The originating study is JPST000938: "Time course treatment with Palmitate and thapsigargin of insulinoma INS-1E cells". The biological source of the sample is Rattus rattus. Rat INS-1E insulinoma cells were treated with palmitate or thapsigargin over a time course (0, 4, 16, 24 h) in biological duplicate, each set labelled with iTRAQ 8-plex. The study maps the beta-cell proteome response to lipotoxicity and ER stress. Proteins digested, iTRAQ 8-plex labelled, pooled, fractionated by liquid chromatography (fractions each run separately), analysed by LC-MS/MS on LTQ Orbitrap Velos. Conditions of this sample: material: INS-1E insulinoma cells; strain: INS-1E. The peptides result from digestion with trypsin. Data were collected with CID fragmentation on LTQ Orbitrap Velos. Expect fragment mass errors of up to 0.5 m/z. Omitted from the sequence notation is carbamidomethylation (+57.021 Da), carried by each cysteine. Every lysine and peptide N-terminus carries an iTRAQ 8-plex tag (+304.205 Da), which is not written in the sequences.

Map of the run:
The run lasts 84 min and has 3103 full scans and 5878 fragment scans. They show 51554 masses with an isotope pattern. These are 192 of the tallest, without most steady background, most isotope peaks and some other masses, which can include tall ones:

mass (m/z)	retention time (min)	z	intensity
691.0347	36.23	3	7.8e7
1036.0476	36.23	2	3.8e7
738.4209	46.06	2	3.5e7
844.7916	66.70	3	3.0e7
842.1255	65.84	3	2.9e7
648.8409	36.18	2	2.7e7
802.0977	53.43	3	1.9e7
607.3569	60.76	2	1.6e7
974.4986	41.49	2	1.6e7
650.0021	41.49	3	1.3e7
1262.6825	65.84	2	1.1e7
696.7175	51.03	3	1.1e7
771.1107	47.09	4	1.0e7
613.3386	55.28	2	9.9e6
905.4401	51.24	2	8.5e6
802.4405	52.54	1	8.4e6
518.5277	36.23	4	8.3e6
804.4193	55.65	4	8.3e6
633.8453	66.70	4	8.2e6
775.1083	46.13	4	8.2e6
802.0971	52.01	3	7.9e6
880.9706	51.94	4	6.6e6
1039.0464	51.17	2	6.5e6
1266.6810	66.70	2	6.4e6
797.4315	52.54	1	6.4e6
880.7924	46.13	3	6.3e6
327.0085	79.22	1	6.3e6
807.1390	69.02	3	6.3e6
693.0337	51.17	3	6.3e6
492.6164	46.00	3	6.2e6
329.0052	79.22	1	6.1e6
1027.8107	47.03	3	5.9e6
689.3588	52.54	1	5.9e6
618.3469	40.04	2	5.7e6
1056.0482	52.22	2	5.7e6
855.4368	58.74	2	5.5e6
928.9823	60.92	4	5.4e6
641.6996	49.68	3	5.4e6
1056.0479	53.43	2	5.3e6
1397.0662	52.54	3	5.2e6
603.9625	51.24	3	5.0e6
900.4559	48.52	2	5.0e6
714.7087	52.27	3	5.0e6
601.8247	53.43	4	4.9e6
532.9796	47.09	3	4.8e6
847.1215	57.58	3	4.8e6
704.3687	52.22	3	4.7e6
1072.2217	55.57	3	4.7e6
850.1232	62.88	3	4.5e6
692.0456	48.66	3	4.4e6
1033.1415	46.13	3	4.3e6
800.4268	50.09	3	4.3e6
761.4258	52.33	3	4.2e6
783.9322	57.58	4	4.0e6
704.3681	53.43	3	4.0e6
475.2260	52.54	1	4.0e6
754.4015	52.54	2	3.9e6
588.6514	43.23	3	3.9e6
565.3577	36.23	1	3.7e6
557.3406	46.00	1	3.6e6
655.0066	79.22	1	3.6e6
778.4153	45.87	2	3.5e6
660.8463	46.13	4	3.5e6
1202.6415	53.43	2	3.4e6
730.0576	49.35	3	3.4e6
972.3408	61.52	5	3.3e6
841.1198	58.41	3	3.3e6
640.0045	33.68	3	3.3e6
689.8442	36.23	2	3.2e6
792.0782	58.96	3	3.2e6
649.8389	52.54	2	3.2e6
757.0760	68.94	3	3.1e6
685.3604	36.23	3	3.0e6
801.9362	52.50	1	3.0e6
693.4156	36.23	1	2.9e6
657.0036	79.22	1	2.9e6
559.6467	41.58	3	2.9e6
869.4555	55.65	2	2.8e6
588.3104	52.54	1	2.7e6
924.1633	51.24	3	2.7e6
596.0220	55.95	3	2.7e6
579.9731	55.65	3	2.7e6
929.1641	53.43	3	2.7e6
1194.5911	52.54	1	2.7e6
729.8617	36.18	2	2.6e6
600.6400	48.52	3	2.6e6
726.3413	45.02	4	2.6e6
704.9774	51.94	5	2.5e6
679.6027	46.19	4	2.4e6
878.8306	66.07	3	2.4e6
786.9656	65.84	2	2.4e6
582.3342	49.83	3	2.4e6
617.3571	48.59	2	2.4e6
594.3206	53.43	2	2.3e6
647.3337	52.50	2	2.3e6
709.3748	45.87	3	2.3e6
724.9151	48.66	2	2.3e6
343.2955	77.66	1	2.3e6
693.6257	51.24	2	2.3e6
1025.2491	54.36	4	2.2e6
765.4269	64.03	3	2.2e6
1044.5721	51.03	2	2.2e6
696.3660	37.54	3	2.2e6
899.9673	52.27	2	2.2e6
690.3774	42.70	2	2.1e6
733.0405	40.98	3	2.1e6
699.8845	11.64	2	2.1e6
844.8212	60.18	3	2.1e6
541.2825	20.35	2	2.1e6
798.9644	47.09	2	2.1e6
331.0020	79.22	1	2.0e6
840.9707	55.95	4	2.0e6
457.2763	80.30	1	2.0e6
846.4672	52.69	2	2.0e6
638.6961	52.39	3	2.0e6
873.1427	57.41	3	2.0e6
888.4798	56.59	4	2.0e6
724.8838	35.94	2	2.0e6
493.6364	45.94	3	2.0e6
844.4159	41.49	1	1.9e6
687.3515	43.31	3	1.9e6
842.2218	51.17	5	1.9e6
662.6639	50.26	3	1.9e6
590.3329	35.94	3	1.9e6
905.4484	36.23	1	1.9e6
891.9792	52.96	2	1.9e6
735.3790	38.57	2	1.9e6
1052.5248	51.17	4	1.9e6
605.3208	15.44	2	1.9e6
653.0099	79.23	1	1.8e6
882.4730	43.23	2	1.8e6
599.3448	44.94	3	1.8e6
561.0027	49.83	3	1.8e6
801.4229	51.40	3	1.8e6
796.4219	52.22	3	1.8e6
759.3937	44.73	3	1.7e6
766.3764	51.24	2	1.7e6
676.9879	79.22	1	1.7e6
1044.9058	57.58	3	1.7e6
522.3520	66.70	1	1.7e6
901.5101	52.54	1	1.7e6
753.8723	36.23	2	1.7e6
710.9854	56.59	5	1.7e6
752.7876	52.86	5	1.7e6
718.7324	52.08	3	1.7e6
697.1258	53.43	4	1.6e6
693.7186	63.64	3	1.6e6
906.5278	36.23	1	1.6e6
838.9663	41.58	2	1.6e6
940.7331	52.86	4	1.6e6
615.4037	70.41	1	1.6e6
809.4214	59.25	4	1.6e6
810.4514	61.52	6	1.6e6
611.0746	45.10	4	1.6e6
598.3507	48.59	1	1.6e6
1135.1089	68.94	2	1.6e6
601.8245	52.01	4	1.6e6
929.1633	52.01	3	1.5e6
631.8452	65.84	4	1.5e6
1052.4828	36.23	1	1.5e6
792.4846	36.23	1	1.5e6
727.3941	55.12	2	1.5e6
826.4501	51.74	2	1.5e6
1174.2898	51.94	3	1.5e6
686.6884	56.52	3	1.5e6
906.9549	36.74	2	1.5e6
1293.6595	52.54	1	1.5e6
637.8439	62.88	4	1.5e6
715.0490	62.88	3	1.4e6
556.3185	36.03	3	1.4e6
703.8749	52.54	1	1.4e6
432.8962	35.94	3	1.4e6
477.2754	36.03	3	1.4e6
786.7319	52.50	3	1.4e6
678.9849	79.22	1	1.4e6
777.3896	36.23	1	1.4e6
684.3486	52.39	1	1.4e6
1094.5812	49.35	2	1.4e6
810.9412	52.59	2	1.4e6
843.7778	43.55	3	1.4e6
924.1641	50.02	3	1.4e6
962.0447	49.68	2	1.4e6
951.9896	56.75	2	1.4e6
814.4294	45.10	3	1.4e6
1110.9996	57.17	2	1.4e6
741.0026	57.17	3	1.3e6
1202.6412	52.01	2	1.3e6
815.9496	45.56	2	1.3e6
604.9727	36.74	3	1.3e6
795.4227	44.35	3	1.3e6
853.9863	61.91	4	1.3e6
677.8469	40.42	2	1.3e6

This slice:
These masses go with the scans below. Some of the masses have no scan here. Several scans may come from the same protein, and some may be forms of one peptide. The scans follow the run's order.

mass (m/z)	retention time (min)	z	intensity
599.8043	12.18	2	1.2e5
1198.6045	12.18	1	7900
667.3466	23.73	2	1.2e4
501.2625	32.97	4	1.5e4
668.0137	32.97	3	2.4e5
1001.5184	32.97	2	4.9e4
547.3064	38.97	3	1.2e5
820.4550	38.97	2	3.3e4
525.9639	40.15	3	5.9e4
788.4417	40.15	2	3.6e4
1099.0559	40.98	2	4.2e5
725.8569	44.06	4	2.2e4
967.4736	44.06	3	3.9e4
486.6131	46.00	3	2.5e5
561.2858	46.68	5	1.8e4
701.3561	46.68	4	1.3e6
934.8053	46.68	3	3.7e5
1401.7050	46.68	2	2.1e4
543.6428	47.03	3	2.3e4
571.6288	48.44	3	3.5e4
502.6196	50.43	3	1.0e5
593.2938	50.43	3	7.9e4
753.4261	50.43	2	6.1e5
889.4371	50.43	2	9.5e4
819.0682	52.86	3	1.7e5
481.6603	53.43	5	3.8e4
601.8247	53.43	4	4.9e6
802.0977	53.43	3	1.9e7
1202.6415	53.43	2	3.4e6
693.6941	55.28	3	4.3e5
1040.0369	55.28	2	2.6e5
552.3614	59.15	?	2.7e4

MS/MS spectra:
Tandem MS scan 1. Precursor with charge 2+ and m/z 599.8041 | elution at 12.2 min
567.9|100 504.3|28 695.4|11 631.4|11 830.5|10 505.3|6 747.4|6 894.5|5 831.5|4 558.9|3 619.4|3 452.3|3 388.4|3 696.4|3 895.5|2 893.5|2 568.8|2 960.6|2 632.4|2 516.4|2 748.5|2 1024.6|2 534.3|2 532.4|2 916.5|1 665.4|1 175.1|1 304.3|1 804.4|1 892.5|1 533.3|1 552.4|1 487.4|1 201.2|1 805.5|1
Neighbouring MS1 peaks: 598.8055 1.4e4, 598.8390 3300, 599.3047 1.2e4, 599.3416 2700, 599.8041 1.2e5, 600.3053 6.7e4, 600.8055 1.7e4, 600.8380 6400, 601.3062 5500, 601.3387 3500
Call: FQDEAER
Match confidence: strong, 85%
Could also be: -
From: Lebercilin (Lca5, Q5U2Y9, Rattus norvegicus)
Interpreted peaks: 452.3 = b1; 504.3 = y4; 505.3 = y4+i; 552.4 = a2; 619.4 = y5; 695.4 = b3; 696.4 = b3+i; 747.4 = y6; 748.5 = y6+i; 895.5 = b5; 1024.6 = b6

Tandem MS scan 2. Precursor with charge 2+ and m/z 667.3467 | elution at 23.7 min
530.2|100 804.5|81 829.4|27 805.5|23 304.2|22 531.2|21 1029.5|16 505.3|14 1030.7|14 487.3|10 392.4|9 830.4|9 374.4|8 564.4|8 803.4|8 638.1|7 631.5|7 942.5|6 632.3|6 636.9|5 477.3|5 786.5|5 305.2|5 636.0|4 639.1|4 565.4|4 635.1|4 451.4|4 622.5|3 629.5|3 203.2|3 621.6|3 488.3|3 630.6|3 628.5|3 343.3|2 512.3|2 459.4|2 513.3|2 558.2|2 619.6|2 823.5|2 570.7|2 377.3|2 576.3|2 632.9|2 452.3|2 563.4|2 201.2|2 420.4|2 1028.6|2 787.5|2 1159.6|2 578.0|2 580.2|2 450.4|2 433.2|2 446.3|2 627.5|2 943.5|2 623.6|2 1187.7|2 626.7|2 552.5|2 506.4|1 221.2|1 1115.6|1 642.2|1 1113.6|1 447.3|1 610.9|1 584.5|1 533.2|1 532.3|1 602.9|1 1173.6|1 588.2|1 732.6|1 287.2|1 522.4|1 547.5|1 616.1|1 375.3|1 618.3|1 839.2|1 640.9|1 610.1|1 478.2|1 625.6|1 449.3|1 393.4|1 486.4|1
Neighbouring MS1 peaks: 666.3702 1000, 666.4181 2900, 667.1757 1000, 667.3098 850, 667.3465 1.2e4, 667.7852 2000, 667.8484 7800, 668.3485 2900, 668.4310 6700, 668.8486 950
Call: SIPSDPEER
Match confidence: very strong, 99%
Could also be: -
From: Chromodomain helicase DNA binding protein 1 (Predicted) (Chd1, A6KB55, Rattus norvegicus)
Interpreted peaks: 304.2 = y2; 392.4 = b1; 393.4 = b1+i; 477.3 = a2; 487.3 = b2-H2O; 488.3 = b2-H2O+i; 505.3 = b2; 506.4 = b2+i; 512.3 = y4-H2O; 530.2 = y4; 531.2 = y4+i; 786.5 = b5-H2O; 787.5 = b5-H2O+i; 804.5 = b5; 805.5 = b5+i; 829.4 = y7; 830.4 = y7+i; 942.5 = y8; 943.5 = y8+i

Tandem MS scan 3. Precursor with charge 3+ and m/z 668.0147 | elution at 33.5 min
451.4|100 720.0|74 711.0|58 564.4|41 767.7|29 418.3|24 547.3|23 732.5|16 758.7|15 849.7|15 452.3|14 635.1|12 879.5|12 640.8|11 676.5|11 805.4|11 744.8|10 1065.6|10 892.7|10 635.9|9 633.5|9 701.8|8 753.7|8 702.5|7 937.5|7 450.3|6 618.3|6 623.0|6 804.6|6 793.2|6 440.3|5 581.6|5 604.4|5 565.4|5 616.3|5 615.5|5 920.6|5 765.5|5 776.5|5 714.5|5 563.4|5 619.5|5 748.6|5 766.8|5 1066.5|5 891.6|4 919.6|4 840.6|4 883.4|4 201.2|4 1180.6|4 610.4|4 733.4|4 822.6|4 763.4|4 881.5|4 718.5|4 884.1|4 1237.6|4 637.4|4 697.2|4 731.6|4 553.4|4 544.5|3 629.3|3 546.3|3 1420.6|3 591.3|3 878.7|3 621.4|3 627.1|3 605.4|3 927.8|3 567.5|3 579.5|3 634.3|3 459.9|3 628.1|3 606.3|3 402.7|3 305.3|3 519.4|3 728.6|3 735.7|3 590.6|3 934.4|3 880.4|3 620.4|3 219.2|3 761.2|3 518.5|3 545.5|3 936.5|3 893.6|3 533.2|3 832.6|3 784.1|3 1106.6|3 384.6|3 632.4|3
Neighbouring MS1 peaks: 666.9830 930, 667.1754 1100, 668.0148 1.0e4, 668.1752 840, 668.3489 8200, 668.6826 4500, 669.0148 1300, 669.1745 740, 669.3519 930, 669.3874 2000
Call: LEGQM(+15.99)GEDGNSIK
Match confidence: very strong, 99%
Could also be: -
From: Neural cell adhesion molecule 1 (Ncam1, P13596, Rattus norvegicus)
Interpreted peaks: 418.3 = b1; 451.4 = y1; 452.3 = y1+i; 519.4 = a2; 564.4 = y2; 565.4 = y2+i; 604.4 = b3; 633.5 = y3-H2O; 634.3 = y3-H2O+i; 676.5 = b10^2; 711.0 = b11-H2O^2; 720.0 = b11^2; 728.6 = y11^2; 732.5 = b4; 733.4 = b4+i; 765.5 = y4; 767.7 = b12-H2O^2; 805.4 = y5-NH3; 822.6 = y5; 879.5 = b5; 880.4 = b5+i; 936.5 = b6; 937.5 = y6; 1065.6 = b7; 1066.5 = b7+i; 1180.6 = b8; 1237.6 = b9; 1420.6 = b11-H2O

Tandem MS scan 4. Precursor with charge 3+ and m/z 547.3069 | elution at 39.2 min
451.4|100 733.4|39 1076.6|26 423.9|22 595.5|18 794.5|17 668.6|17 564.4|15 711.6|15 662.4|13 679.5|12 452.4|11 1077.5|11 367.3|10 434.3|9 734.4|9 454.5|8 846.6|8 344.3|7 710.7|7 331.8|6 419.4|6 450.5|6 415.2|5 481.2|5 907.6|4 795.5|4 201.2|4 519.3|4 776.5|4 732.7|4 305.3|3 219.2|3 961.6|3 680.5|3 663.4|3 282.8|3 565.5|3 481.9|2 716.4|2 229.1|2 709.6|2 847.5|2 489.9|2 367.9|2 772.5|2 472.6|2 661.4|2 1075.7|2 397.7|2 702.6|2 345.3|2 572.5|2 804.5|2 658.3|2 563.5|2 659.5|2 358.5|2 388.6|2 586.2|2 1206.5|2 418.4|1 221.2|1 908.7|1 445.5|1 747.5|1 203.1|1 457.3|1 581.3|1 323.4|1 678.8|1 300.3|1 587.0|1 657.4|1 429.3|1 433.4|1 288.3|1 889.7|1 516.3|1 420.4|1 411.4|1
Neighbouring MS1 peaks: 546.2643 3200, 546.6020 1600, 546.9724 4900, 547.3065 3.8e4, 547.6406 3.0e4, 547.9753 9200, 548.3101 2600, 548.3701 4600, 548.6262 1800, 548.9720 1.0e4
Call: NNEALDDLK
Match confidence: very strong, 99%
Could also be: -
From: Endoplasmic reticulum junction formation protein lunapark (Lnpk, A6HMC2, Rattus norvegicus)
Interpreted peaks: 282.8 = y2^2; 367.3 = b4^2; 419.4 = b1; 420.4 = b1+i; 423.9 = b5^2; 434.3 = y1-NH3; 451.4 = y1; 452.4 = y1+i; 454.5 = y5^2; 489.9 = y6^2; 564.4 = y2; 565.5 = y2+i; 595.5 = b8^2; 661.4 = y3-H2O; 662.4 = b3; 663.4 = b3+i; 679.5 = y3; 680.5 = y3+i; 716.4 = b4-NH3; 733.4 = b4; 734.4 = b4+i; 776.5 = y4-H2O; 794.5 = y4; 795.5 = y4+i; 846.6 = b5; 847.5 = b5+i; 907.6 = y5; 908.7 = y5+i; 961.6 = b6; 1076.6 = b7; 1077.5 = b7+i

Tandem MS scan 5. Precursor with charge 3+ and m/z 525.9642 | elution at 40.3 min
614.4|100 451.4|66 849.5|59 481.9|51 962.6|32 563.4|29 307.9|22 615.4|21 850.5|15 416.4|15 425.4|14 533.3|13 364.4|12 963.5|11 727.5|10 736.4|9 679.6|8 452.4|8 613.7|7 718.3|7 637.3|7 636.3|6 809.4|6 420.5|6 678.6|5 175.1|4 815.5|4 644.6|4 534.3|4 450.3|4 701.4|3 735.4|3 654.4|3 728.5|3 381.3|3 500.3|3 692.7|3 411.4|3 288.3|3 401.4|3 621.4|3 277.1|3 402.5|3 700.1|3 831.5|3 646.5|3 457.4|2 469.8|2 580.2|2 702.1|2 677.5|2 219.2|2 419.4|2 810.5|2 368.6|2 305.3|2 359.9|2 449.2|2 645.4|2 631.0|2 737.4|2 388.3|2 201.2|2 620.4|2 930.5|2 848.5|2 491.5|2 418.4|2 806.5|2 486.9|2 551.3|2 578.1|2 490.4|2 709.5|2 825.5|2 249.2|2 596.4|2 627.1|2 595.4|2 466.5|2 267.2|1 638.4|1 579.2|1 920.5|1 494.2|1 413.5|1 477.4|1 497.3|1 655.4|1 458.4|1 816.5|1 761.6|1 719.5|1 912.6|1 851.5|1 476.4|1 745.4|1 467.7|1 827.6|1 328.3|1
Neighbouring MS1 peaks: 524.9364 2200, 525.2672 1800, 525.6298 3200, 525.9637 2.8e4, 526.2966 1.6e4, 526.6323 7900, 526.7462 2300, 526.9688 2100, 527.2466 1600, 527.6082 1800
Call: NDDSLLYK
Match confidence: very strong, 99%
Could also be: -
From: Chromodomain helicase DNA binding protein 1 (Predicted) (Chd1, A6KB55, Rattus norvegicus)
Interpreted peaks: 307.9 = y2^2; 364.4 = y3^2; 416.4 = b5-H2O^2; 419.4 = b1; 425.4 = b5^2; 451.4 = y1; 452.4 = y1+i; 481.9 = b6^2; 563.4 = b7^2; 614.4 = y2; 615.4 = y2+i; 621.4 = a3; 718.3 = b4-H2O; 719.5 = b4-H2O+i; 727.5 = y3; 728.5 = y3+i; 736.4 = b4; 737.4 = b4+i; 831.5 = b5-H2O; 849.5 = b5; 850.5 = b5+i; 962.6 = b6; 963.5 = b6+i

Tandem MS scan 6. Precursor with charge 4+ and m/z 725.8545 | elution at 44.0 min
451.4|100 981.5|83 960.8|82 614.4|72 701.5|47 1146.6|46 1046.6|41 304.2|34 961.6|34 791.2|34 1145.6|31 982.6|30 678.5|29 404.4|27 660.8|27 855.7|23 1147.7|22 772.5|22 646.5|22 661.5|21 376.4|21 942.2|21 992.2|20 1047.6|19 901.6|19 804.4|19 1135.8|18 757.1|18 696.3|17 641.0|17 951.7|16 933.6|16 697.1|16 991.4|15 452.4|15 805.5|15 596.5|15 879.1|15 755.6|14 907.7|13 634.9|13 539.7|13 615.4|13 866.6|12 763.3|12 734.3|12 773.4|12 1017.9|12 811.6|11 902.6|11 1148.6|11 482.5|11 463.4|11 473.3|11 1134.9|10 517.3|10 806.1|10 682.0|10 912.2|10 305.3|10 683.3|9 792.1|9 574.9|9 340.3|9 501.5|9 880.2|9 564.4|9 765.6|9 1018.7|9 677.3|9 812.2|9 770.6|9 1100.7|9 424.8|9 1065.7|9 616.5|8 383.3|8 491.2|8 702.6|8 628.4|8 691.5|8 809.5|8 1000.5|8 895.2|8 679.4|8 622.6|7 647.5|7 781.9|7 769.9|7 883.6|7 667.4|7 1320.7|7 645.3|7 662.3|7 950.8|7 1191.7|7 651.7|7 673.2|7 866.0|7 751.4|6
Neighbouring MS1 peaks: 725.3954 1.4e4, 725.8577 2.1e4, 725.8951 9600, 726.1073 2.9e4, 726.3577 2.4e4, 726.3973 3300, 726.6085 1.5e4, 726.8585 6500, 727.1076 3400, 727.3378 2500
Call: ASSQSTDPLEAM(+15.99)AM(+15.99)GSVEASYK
Match confidence: very strong, 99%
Could also be: -
From: Pyruvate kinase PKM (Pkm, P11980, Rattus norvegicus)
Interpreted peaks: 376.4 = b1; 451.4 = y1; 452.4 = y1+i; 463.4 = b2; 614.4 = y2; 615.4 = y2+i; 646.5 = y9^2; 678.5 = b4; 679.4 = b4+i; 682.0 = y10^2; 701.5 = y3; 702.6 = y3+i; 755.6 = y11^2; 765.6 = b5; 769.9 = b12^2; 772.5 = y4; 773.4 = y4+i; 791.2 = y12^2; 855.7 = y13^2; 866.6 = b6; 879.1 = b14^2; 883.6 = y5-H2O; 901.6 = y5; 902.6 = y5+i; 907.7 = b15^2; 912.2 = y14^2; 960.8 = y15^2; 981.5 = b7; 982.6 = b7+i; 1100.7 = b19^2; 1191.7 = b9; 1320.7 = b10

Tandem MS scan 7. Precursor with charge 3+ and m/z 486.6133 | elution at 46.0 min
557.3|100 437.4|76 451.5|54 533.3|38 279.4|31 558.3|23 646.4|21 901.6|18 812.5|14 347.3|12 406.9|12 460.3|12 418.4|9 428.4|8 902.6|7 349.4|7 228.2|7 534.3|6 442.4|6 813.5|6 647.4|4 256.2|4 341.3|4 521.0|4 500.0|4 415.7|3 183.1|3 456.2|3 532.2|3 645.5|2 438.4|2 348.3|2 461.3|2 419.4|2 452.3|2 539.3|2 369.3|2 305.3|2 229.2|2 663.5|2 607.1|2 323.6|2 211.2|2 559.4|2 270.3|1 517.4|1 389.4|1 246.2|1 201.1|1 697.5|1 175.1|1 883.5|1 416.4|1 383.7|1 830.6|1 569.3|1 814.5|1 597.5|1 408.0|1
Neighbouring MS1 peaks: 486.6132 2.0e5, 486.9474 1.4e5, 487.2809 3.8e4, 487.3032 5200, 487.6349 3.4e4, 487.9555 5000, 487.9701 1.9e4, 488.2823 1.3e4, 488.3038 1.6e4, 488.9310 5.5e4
Call: LDIDS(-18.01)APITAR
Match confidence: moderate, 75%
Could also be: LDID(-18.01)SAPITAR, very weak, 15%
These differ only in where the modification sits.
From: Pyruvate kinase PKM (Pkm, P11980, Rattus norvegicus)
Interpreted peaks (best match): 228.2 = y2-H2O; 279.4 = y5^2; 347.3 = y3; 349.4 = y7^2; 406.9 = y8^2 or b5-H2O^2; 415.7 = b5^2; 418.4 = b1; 419.4 = b1+i; 451.5 = b6^2; 460.3 = y4; 461.3 = y4+i; 500.0 = b7^2; 521.0 = y10^2; 533.3 = b2; 534.3 = b2+i; 557.3 = y5; 558.3 = y5+i; 646.4 = b3; 647.4 = b3+i; 812.5 = y8; 813.5 = y8+i; 901.6 = b6; 902.6 = b6+i

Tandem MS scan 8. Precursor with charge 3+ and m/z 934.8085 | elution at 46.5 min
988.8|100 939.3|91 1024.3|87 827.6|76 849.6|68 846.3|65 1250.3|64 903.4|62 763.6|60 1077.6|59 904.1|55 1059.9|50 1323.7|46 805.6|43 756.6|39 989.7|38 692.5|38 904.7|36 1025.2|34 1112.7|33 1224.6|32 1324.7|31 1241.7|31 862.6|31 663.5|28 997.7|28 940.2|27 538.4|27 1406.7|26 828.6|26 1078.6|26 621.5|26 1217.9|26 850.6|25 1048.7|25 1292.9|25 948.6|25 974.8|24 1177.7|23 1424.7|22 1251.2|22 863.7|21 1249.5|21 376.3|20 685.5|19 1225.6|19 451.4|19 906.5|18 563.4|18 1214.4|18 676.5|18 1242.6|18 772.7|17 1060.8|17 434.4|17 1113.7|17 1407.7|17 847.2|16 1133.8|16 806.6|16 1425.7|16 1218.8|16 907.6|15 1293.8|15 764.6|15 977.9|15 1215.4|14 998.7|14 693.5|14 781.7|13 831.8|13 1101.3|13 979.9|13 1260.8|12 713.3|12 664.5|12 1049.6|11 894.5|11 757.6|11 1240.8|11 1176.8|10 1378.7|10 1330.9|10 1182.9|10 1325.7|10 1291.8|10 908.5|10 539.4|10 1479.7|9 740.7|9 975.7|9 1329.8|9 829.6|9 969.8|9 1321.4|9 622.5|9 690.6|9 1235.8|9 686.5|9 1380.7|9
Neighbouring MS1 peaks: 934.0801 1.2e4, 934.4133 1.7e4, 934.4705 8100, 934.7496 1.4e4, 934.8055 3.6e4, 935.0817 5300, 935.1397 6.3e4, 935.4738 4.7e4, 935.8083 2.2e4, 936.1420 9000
Call: ATGEADVEFVTHEDAVAAM(+15.99)SK
Match confidence: very strong, 99%
Could also be: -
From: Heterogeneous nuclear ribonucleoprotein H3 (Hnrnph3, D4ABK7, Rattus norvegicus)
Interpreted peaks: 376.3 = b1; 434.4 = y1-NH3; 451.4 = y1; 538.4 = y2; 539.4 = y2+i; 663.5 = b4; 664.5 = b4+i; 685.5 = y3; 686.5 = y3+i; 740.7 = y11^2; 756.6 = y4; 757.6 = y4+i; 827.6 = y5; 828.6 = y5+i; 846.3 = b13^2; 849.6 = b6; 850.6 = b6+i; 903.4 = b14^2; 939.3 = b15^2; 948.6 = b7; 977.9 = y15^2; 988.8 = b16^2; 997.7 = y7; 998.7 = y7+i; 1024.3 = b17^2; 1059.9 = b18^2; 1077.6 = b8; 1078.6 = b8+i; 1112.7 = y8; 1113.7 = y8+i; 1176.8 = b20^2; 1214.4 = y20^2; 1224.6 = b9; 1225.6 = b9+i; 1241.7 = y9; 1242.6 = y9+i; 1323.7 = b10; 1324.7 = b10+i; 1378.7 = y10; 1424.7 = b11; 1425.7 = b11+i; 1479.7 = y11

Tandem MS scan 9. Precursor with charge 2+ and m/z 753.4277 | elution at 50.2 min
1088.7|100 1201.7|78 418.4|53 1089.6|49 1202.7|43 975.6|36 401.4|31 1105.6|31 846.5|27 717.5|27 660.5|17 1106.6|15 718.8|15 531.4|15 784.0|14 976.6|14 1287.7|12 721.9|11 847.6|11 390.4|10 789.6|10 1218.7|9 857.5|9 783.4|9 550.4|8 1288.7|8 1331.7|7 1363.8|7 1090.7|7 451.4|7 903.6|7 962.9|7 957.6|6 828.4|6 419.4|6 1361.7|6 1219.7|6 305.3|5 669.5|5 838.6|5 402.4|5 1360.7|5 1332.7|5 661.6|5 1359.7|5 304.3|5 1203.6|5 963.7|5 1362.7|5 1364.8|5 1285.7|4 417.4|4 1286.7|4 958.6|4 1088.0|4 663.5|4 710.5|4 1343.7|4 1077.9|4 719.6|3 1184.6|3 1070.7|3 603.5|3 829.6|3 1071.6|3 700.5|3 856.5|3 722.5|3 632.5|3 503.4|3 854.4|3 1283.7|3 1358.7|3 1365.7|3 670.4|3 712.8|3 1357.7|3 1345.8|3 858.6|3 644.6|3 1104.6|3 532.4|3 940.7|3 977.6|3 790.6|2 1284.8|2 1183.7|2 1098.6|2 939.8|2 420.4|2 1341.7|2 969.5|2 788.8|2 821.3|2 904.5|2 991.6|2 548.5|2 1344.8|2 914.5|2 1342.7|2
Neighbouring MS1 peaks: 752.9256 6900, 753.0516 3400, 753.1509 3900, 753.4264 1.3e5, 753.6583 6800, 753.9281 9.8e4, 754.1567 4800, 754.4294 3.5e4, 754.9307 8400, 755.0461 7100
Call: ILEENSDLIR
Match confidence: very strong, 99%
Could also be: -
From: Elongation factor-like GTPase 1 (Efl1, A6JCK4, Rattus norvegicus)
Interpreted peaks: 390.4 = a1; 401.4 = y3; 402.4 = y3+i; 418.4 = b1; 419.4 = b1+i; 503.4 = a2; 531.4 = b2; 532.4 = b2+i; 603.5 = y5; 632.5 = a3; 660.5 = b3; 661.6 = b3+i; 700.5 = y6-NH3; 717.5 = y6; 789.6 = b4; 790.6 = b4+i; 828.4 = y7-H2O; 829.6 = y7-H2O+i; 846.5 = y7; 847.6 = y7+i; 903.6 = b5; 904.5 = b5+i; 957.6 = y8-H2O; 975.6 = y8; 976.6 = y8+i; 1070.7 = y9-H2O; 1088.7 = y9; 1089.6 = y9+i; 1105.6 = b7; 1106.6 = b7+i; 1201.7 = b8-NH3; 1202.7 = b8-NH3+i; 1218.7 = b8; 1219.7 = b8+i

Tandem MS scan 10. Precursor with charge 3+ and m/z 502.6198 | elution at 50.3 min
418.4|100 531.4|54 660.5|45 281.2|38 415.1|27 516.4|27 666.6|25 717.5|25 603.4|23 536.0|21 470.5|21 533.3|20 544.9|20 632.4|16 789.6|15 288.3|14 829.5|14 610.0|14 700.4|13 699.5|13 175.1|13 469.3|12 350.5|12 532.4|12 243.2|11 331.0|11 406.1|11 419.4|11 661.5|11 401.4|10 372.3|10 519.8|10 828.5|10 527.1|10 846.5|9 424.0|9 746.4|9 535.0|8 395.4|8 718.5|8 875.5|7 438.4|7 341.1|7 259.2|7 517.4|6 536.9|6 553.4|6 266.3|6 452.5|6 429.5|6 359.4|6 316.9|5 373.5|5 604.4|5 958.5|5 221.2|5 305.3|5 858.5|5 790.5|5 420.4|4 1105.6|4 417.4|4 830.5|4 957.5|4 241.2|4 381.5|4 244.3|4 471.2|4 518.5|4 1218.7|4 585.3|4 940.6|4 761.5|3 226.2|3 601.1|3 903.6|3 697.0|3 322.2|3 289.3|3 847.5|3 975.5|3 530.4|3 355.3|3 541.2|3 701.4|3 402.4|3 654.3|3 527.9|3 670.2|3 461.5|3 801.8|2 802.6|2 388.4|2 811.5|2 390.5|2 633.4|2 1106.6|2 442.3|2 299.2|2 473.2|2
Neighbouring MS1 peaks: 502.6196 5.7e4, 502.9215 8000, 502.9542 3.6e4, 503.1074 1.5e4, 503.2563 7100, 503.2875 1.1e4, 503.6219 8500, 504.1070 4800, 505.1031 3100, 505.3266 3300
Same neutral mass as scan 9, at another charge and at about the same time. The peaks in common include that scan's b5, b7, b8, y3, y5, y6, y7 and y8.
Call: ILEENSDLIR
Match confidence: very strong, 99%
Could also be: -
From: Elongation factor-like GTPase 1 (Efl1, A6JCK4, Rattus norvegicus)
Interpreted peaks: 175.1 = y1; 288.3 = y2; 331.0 = b3^2; 350.5 = y6-H2O^2; 359.4 = y6^2; 390.5 = a1; 395.4 = b4^2; 401.4 = y3; 402.4 = y3+i; 418.4 = b1; 419.4 = b1+i; 424.0 = y7^2; 516.4 = y4; 517.4 = y4+i; 531.4 = b2; 532.4 = b2+i; 536.0 = y9-H2O^2; 544.9 = y9^2; 553.4 = b7^2; 603.4 = y5; 604.4 = y5+i; 610.0 = b8^2; 632.4 = a3; 660.5 = b3; 661.5 = b3+i; 666.6 = b9^2; 699.5 = y6-H2O; 700.4 = y6-NH3; 701.4 = y6-NH3+i; 717.5 = y6; 718.5 = y6+i; 789.6 = b4; 790.5 = b4+i; 846.5 = y7; 847.5 = y7+i; 903.6 = b5; 957.5 = y8-H2O; 975.5 = y8; 1105.6 = b7; 1106.6 = b7+i; 1218.7 = b8

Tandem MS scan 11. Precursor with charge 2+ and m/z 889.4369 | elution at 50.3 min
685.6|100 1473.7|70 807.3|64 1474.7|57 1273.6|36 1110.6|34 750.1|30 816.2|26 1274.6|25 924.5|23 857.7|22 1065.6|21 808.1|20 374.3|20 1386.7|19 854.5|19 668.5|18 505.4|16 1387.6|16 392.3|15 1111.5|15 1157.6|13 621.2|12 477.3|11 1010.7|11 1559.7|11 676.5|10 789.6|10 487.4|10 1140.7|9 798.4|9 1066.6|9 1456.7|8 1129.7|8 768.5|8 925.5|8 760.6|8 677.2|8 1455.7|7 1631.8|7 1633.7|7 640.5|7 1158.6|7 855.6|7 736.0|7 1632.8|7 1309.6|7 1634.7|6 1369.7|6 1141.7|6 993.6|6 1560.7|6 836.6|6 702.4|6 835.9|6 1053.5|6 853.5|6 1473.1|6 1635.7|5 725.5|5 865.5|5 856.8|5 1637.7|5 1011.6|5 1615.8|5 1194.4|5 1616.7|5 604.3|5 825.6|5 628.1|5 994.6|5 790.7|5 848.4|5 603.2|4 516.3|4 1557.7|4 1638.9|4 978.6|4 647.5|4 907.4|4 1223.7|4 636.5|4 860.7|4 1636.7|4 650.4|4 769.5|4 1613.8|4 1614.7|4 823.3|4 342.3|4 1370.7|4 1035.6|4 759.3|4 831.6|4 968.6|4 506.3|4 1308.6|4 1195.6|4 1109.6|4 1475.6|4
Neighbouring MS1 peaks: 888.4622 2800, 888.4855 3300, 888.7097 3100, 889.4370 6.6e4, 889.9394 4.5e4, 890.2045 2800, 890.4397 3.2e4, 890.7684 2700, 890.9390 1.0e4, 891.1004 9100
Call: SIYGERFPDENF
Match confidence: very strong, 99%
Could also be: -
From: Peptidyl-prolyl cis-trans isomerase B (Ppib, P24368, Rattus norvegicus)
Interpreted peaks: 392.3 = b1; 477.3 = a2; 487.4 = b2-H2O; 505.4 = b2; 604.3 = y5-NH3; 621.2 = y5; 640.5 = a3; 650.4 = b3-H2O; 668.5 = b3; 685.6 = b9^2; 725.5 = b4; 750.1 = b10^2; 768.5 = y6; 769.5 = y6+i; 807.3 = b11^2; 836.6 = b5-H2O; 854.5 = b5; 855.6 = b5+i; 924.5 = y7; 925.5 = y7+i; 993.6 = b6-NH3; 994.6 = b6-NH3+i; 1010.7 = b6; 1011.6 = b6+i; 1035.6 = y8-H2O; 1053.5 = y8; 1110.6 = y9; 1111.5 = y9+i; 1129.7 = a7; 1140.7 = b7-NH3; 1141.7 = b7-NH3+i; 1157.6 = b7; 1158.6 = b7+i; 1273.6 = y10; 1274.6 = y10+i; 1386.7 = y11; 1387.6 = y11+i

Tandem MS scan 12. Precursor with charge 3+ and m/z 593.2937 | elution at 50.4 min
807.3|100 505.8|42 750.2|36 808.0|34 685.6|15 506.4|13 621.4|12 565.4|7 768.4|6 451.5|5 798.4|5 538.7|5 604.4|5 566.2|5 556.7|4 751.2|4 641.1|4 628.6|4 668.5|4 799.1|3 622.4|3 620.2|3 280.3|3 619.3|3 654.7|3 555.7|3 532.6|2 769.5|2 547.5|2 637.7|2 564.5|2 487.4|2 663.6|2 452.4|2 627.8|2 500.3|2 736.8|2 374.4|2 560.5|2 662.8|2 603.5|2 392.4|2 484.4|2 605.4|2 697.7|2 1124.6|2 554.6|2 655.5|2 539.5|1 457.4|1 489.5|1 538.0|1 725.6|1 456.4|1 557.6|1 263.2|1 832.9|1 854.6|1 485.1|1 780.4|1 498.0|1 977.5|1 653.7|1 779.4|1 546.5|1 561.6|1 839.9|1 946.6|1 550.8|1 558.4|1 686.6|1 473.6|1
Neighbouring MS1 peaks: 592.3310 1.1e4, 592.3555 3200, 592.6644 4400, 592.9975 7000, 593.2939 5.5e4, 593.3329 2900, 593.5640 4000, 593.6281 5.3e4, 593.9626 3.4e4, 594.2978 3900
Same neutral mass as scan 11, at another charge and at about the same time. The peaks in common include scan 11's b3, b9^2, b10^2, b11^2, y5 and y6.
Call: SIYGERFPDENF
Match confidence: very strong, 99%
Could also be: -
From: Peptidyl-prolyl cis-trans isomerase B (Ppib, P24368, Rattus norvegicus)
Interpreted peaks: 280.3 = y2; 487.4 = b2-H2O; 505.8 = b6^2; 604.4 = y5-NH3; 605.4 = y5-NH3+i; 621.4 = y5; 622.4 = y5+i; 637.7 = y10^2; 668.5 = b3; 685.6 = b9^2; 750.2 = b10^2; 768.4 = y6; 769.5 = y6+i; 807.3 = b11^2

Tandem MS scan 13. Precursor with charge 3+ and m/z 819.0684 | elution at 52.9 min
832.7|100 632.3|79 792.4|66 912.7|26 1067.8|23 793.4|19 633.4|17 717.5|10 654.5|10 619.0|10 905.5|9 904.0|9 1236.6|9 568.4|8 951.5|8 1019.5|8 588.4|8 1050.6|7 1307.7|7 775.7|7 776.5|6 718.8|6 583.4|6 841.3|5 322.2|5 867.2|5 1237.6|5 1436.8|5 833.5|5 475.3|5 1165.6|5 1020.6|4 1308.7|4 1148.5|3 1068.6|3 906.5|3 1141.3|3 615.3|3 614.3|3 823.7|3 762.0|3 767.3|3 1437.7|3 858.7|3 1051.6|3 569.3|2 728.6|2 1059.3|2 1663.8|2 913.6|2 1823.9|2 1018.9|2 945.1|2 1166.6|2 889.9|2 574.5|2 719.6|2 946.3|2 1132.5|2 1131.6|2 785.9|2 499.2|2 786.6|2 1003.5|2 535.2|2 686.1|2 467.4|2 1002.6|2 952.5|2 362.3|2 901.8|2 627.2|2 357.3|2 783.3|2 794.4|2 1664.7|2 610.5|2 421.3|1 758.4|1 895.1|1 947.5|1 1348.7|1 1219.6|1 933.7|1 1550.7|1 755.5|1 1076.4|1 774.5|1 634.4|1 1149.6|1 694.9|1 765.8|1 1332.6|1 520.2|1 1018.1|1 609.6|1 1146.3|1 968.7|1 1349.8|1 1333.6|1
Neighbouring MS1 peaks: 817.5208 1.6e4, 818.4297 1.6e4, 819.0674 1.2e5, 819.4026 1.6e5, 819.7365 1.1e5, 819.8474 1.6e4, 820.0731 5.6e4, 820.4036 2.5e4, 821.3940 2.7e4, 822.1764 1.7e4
Call: GLLESM(+15.99)VDAAENLCPNVM(+15.99)R
Match confidence: very strong, 99%
Could also be: -
From: Capping protein regulator and myosin 1 linker 1 (Carmil1, A0A8I6A2B1, Rattus norvegicus)
Interpreted peaks: 322.2 = y2; 475.3 = b2; 588.4 = b3; 614.3 = y5-H2O; 615.3 = y5-NH3; 619.0 = b9^2; 632.3 = y5; 633.4 = y5+i; 654.5 = b10^2; 717.5 = b4; 792.4 = y6; 793.4 = y6+i; 832.7 = b13^2; 905.5 = y7; 906.5 = y7+i; 912.7 = b14^2; 951.5 = b6; 952.5 = b6+i; 1019.5 = y8; 1020.6 = y8+i; 1050.6 = b7; 1051.6 = b7+i; 1067.8 = b17^2; 1141.3 = b18^2; 1148.5 = y9; 1149.6 = y9+i; 1165.6 = b8; 1166.6 = b8+i; 1219.6 = y10; 1236.6 = b9; 1237.6 = b9+i; 1307.7 = b10; 1308.7 = b10+i; 1436.8 = b11; 1437.7 = b11+i; 1663.8 = b13; 1664.7 = b13+i; 1823.9 = b14

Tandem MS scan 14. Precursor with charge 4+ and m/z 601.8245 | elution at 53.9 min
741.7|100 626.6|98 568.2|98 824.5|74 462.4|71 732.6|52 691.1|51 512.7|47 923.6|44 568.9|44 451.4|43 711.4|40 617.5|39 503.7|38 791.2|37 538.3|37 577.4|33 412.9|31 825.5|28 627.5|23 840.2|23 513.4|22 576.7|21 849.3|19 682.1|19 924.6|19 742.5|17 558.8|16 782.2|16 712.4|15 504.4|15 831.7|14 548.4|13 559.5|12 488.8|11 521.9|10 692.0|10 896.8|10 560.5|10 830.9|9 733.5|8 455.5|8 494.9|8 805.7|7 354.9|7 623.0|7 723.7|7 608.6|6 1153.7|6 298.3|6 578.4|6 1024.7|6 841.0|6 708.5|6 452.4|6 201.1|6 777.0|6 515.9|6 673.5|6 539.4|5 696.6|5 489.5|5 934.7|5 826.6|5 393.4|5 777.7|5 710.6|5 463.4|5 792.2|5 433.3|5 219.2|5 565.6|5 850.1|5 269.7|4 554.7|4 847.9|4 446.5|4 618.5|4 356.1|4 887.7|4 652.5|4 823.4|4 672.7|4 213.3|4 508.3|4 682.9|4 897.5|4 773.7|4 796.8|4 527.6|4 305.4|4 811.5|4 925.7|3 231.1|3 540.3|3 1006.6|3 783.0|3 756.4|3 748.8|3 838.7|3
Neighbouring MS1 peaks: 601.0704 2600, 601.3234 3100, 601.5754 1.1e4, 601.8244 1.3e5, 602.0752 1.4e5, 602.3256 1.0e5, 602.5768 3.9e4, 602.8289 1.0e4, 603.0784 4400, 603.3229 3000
Call: GADYLVTEVENGGSLGSK
Match confidence: very strong, 99%
Could also be: -
From: Pyruvate kinase PKM (Pkm, P11980, Rattus norvegicus)
Interpreted peaks: 451.4 = y1; 452.4 = y1+i; 462.4 = b6^2; 538.3 = y2; 539.4 = y2+i; 548.4 = b3; 576.7 = y9^2; 626.6 = y10^2; 682.1 = y11-H2O^2; 691.1 = y11^2; 708.5 = y4; 711.4 = b4; 712.4 = b4+i; 741.7 = y12^2; 782.2 = y13-H2O^2; 791.2 = y13^2; 824.5 = b5; 825.5 = b5+i; 840.2 = b14-H2O^2; 849.3 = b14^2; 896.8 = b15-H2O^2; 923.6 = b6; 924.6 = b6+i; 1024.7 = b7; 1153.7 = b8

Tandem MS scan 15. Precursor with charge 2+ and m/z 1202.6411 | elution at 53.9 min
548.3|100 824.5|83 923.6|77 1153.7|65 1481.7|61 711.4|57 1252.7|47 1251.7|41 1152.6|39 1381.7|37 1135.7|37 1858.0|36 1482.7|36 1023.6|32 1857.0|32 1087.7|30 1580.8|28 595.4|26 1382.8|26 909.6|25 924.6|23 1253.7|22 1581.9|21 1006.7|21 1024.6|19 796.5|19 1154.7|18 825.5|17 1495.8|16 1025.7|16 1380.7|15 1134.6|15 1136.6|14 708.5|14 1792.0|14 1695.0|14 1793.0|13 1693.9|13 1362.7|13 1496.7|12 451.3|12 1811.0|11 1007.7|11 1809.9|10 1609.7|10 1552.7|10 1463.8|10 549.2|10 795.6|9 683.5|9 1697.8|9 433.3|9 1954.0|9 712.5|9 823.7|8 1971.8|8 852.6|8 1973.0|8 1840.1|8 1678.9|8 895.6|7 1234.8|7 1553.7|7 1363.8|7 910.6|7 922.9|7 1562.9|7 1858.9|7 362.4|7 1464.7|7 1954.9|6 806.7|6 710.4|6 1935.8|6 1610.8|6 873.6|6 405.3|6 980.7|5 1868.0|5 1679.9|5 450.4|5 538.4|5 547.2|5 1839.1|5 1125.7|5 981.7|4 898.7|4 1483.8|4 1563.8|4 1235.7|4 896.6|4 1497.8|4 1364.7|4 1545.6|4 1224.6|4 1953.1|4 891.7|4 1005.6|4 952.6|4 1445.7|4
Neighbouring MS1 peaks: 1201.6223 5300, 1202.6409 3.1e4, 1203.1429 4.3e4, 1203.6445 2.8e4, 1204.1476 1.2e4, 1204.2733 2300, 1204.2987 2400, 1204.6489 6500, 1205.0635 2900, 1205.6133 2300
Same neutral mass as scan 14, at another charge and at about the same time. Recurring here: that scan's b4, b5, b6, b7, b8, y1, y2 and y4.
Call: GADYLVTEVENGGSLGSK
Match confidence: very strong, 99%
Could also be: -
From: Pyruvate kinase PKM (Pkm, P11980, Rattus norvegicus)
Interpreted peaks: 362.4 = b1; 405.3 = a2; 433.3 = b2; 451.3 = y1; 538.4 = y2; 548.3 = b3; 549.2 = b3+i; 595.4 = y3; 683.5 = a4; 708.5 = y4; 711.4 = b4; 712.5 = b4+i; 795.6 = y5; 796.5 = a5; 824.5 = b5; 825.5 = b5+i; 852.6 = y6; 895.6 = a6; 909.6 = y7; 910.6 = y7+i; 923.6 = b6; 924.6 = b6+i; 1005.6 = y8-H2O; 1006.7 = b7-H2O or y8-NH3; 1023.6 = y8; 1024.6 = b7; 1025.7 = b7+i; 1125.7 = a8; 1134.6 = y9-H2O; 1135.7 = b8-H2O; 1136.6 = b8-H2O+i; 1152.6 = y9; 1153.7 = b8; 1154.7 = b8+i; 1251.7 = y10; 1252.7 = b9; 1253.7 = b9+i; 1362.7 = y11-H2O; 1380.7 = y11; 1381.7 = b10; 1382.8 = b10+i; 1463.8 = y12-H2O; 1481.7 = y12; 1482.7 = y12+i; 1495.8 = b11; 1496.7 = b11+i; 1552.7 = b12; 1553.7 = b12+i; 1562.9 = y13-H2O; 1580.8 = y13; 1581.9 = y13+i; 1609.7 = b13; 1610.8 = b13+i; 1678.9 = b14-H2O; 1693.9 = y14; 1695.0 = y14+i; 1792.0 = b15-H2O; 1793.0 = b15-H2O+i; 1809.9 = b15; 1811.0 = b15+i; 1840.1 = y15-NH3; 1857.0 = y15; 1858.0 = y15+i; 1954.0 = b17; 1954.9 = b17+i

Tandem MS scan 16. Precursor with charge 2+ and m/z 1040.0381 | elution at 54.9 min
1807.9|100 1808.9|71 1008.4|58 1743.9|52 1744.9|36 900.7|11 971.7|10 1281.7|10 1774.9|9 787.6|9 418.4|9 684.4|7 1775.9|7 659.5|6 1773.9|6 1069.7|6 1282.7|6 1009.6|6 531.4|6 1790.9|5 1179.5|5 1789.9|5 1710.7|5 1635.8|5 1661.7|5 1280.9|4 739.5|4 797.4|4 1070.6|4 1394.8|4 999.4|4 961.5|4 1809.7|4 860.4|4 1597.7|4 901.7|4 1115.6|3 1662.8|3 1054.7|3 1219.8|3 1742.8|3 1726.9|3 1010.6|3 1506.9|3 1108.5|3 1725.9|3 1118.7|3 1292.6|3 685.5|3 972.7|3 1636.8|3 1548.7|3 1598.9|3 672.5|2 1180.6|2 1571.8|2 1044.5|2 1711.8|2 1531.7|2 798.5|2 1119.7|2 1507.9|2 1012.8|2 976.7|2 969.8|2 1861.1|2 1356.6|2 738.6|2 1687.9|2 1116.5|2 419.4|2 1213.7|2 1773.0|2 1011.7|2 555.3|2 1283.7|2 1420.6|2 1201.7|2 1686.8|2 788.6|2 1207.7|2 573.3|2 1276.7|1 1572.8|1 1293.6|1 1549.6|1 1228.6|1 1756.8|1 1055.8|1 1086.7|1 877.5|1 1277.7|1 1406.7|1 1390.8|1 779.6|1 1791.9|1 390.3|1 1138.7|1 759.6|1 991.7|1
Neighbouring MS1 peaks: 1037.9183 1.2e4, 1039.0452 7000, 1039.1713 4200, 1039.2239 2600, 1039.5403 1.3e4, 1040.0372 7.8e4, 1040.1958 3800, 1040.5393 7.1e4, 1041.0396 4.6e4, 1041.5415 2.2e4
Call: LLQQLAM(+15.99)TGTEEGDPR
Match confidence: very strong, 99%
Could also be: -
From: GTPase activating protein and VPS9 domains 1 (Gapvd1, A0A8I5Y674, Rattus norvegicus)
Interpreted peaks: 418.4 = b1; 419.4 = b1+i; 531.4 = b2; 659.5 = b3; 684.4 = y6-H2O; 685.5 = y6-H2O+i; 787.6 = b4; 788.6 = b4+i; 860.4 = y8; 900.7 = b5; 901.7 = b5+i; 961.5 = y9; 971.7 = b6; 972.7 = b6+i; 1108.5 = y10; 1118.7 = b7; 1119.7 = b7+i; 1179.5 = y11; 1180.6 = y11+i; 1219.8 = b8; 1292.6 = y12; 1293.6 = y12+i; 1506.9 = b11; 1507.9 = b11+i; 1531.7 = y14-NH3; 1548.7 = y14; 1549.6 = y14+i; 1635.8 = b12; 1636.8 = b12+i; 1661.7 = y15; 1662.8 = y15+i; 1789.9 = b14-H2O; 1807.9 = b14; 1808.9 = b14+i

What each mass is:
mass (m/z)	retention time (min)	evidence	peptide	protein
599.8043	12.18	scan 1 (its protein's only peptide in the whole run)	FQDEAER	Lca5 (rests on one peptide)
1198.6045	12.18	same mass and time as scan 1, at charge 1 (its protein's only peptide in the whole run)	FQDEAER	Lca5 (rests on one peptide)
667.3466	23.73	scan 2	SIPSDPEER	Chd1
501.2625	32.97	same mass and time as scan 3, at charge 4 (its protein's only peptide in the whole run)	LEGQM(+15.99)GEDGNSIK	Ncam1 (rests on one peptide)
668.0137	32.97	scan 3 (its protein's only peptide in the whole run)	LEGQM(+15.99)GEDGNSIK	Ncam1 (rests on one peptide)
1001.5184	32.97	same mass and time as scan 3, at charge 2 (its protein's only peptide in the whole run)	LEGQM(+15.99)GEDGNSIK	Ncam1 (rests on one peptide)
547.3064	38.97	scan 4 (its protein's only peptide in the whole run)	NNEALDDLK	Lnpk (rests on one peptide)
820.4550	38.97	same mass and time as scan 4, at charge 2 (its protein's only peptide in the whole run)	NNEALDDLK	Lnpk (rests on one peptide)
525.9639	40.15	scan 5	NDDSLLYK	Chd1
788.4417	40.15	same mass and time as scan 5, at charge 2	NDDSLLYK	Chd1
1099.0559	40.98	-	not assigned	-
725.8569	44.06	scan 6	ASSQSTDPLEAM(+15.99)AM(+15.99)GSVEASYK	Pkm
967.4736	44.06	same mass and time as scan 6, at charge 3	ASSQSTDPLEAM(+15.99)AM(+15.99)GSVEASYK	Pkm
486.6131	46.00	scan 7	LDIDS(-18.01)APITAR (site uncertain)	Pkm
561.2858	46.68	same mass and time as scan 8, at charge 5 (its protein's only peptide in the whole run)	ATGEADVEFVTHEDAVAAM(+15.99)SK	Hnrnph3 (rests on one peptide)
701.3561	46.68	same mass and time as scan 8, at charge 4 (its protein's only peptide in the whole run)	ATGEADVEFVTHEDAVAAM(+15.99)SK	Hnrnph3 (rests on one peptide)
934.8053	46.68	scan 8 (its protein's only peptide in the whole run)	ATGEADVEFVTHEDAVAAM(+15.99)SK	Hnrnph3 (rests on one peptide)
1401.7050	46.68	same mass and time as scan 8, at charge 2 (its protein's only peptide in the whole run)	ATGEADVEFVTHEDAVAAM(+15.99)SK	Hnrnph3 (rests on one peptide)
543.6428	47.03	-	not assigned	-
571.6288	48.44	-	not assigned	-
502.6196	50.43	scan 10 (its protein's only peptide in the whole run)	ILEENSDLIR	Efl1 (rests on one peptide)
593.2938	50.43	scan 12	SIYGERFPDENF	Ppib
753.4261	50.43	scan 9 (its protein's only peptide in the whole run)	ILEENSDLIR	Efl1 (rests on one peptide)
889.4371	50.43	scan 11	SIYGERFPDENF	Ppib
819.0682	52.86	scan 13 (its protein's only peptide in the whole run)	GLLESM(+15.99)VDAAENLCPNVM(+15.99)R	Carmil1 (rests on one peptide)
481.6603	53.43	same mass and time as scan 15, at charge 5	GADYLVTEVENGGSLGSK	Pkm
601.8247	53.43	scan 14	GADYLVTEVENGGSLGSK	Pkm
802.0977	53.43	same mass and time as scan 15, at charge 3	GADYLVTEVENGGSLGSK	Pkm
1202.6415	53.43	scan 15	GADYLVTEVENGGSLGSK	Pkm
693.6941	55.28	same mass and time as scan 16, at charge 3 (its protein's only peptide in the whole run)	LLQQLAM(+15.99)TGTEEGDPR	Gapvd1 (rests on one peptide)
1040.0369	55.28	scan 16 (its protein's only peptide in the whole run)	LLQQLAM(+15.99)TGTEEGDPR	Gapvd1 (rests on one peptide)
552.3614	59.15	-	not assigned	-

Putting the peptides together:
- Scans 2 and 5: 2 peptides of Chromodomain helicase DNA binding protein 1 (Predicted) (Chd1, A6KB55, Rattus norvegicus). These scans cover residues 619-626 and 1225-1233 of its 1711 residues.
- Scans 6, 7, 14 and 15: 3 peptides of Pyruvate kinase PKM (Pkm, P11980, Rattus norvegicus). These scans cover residues 33-43, 189-206 and 401-422 of its 531 residues.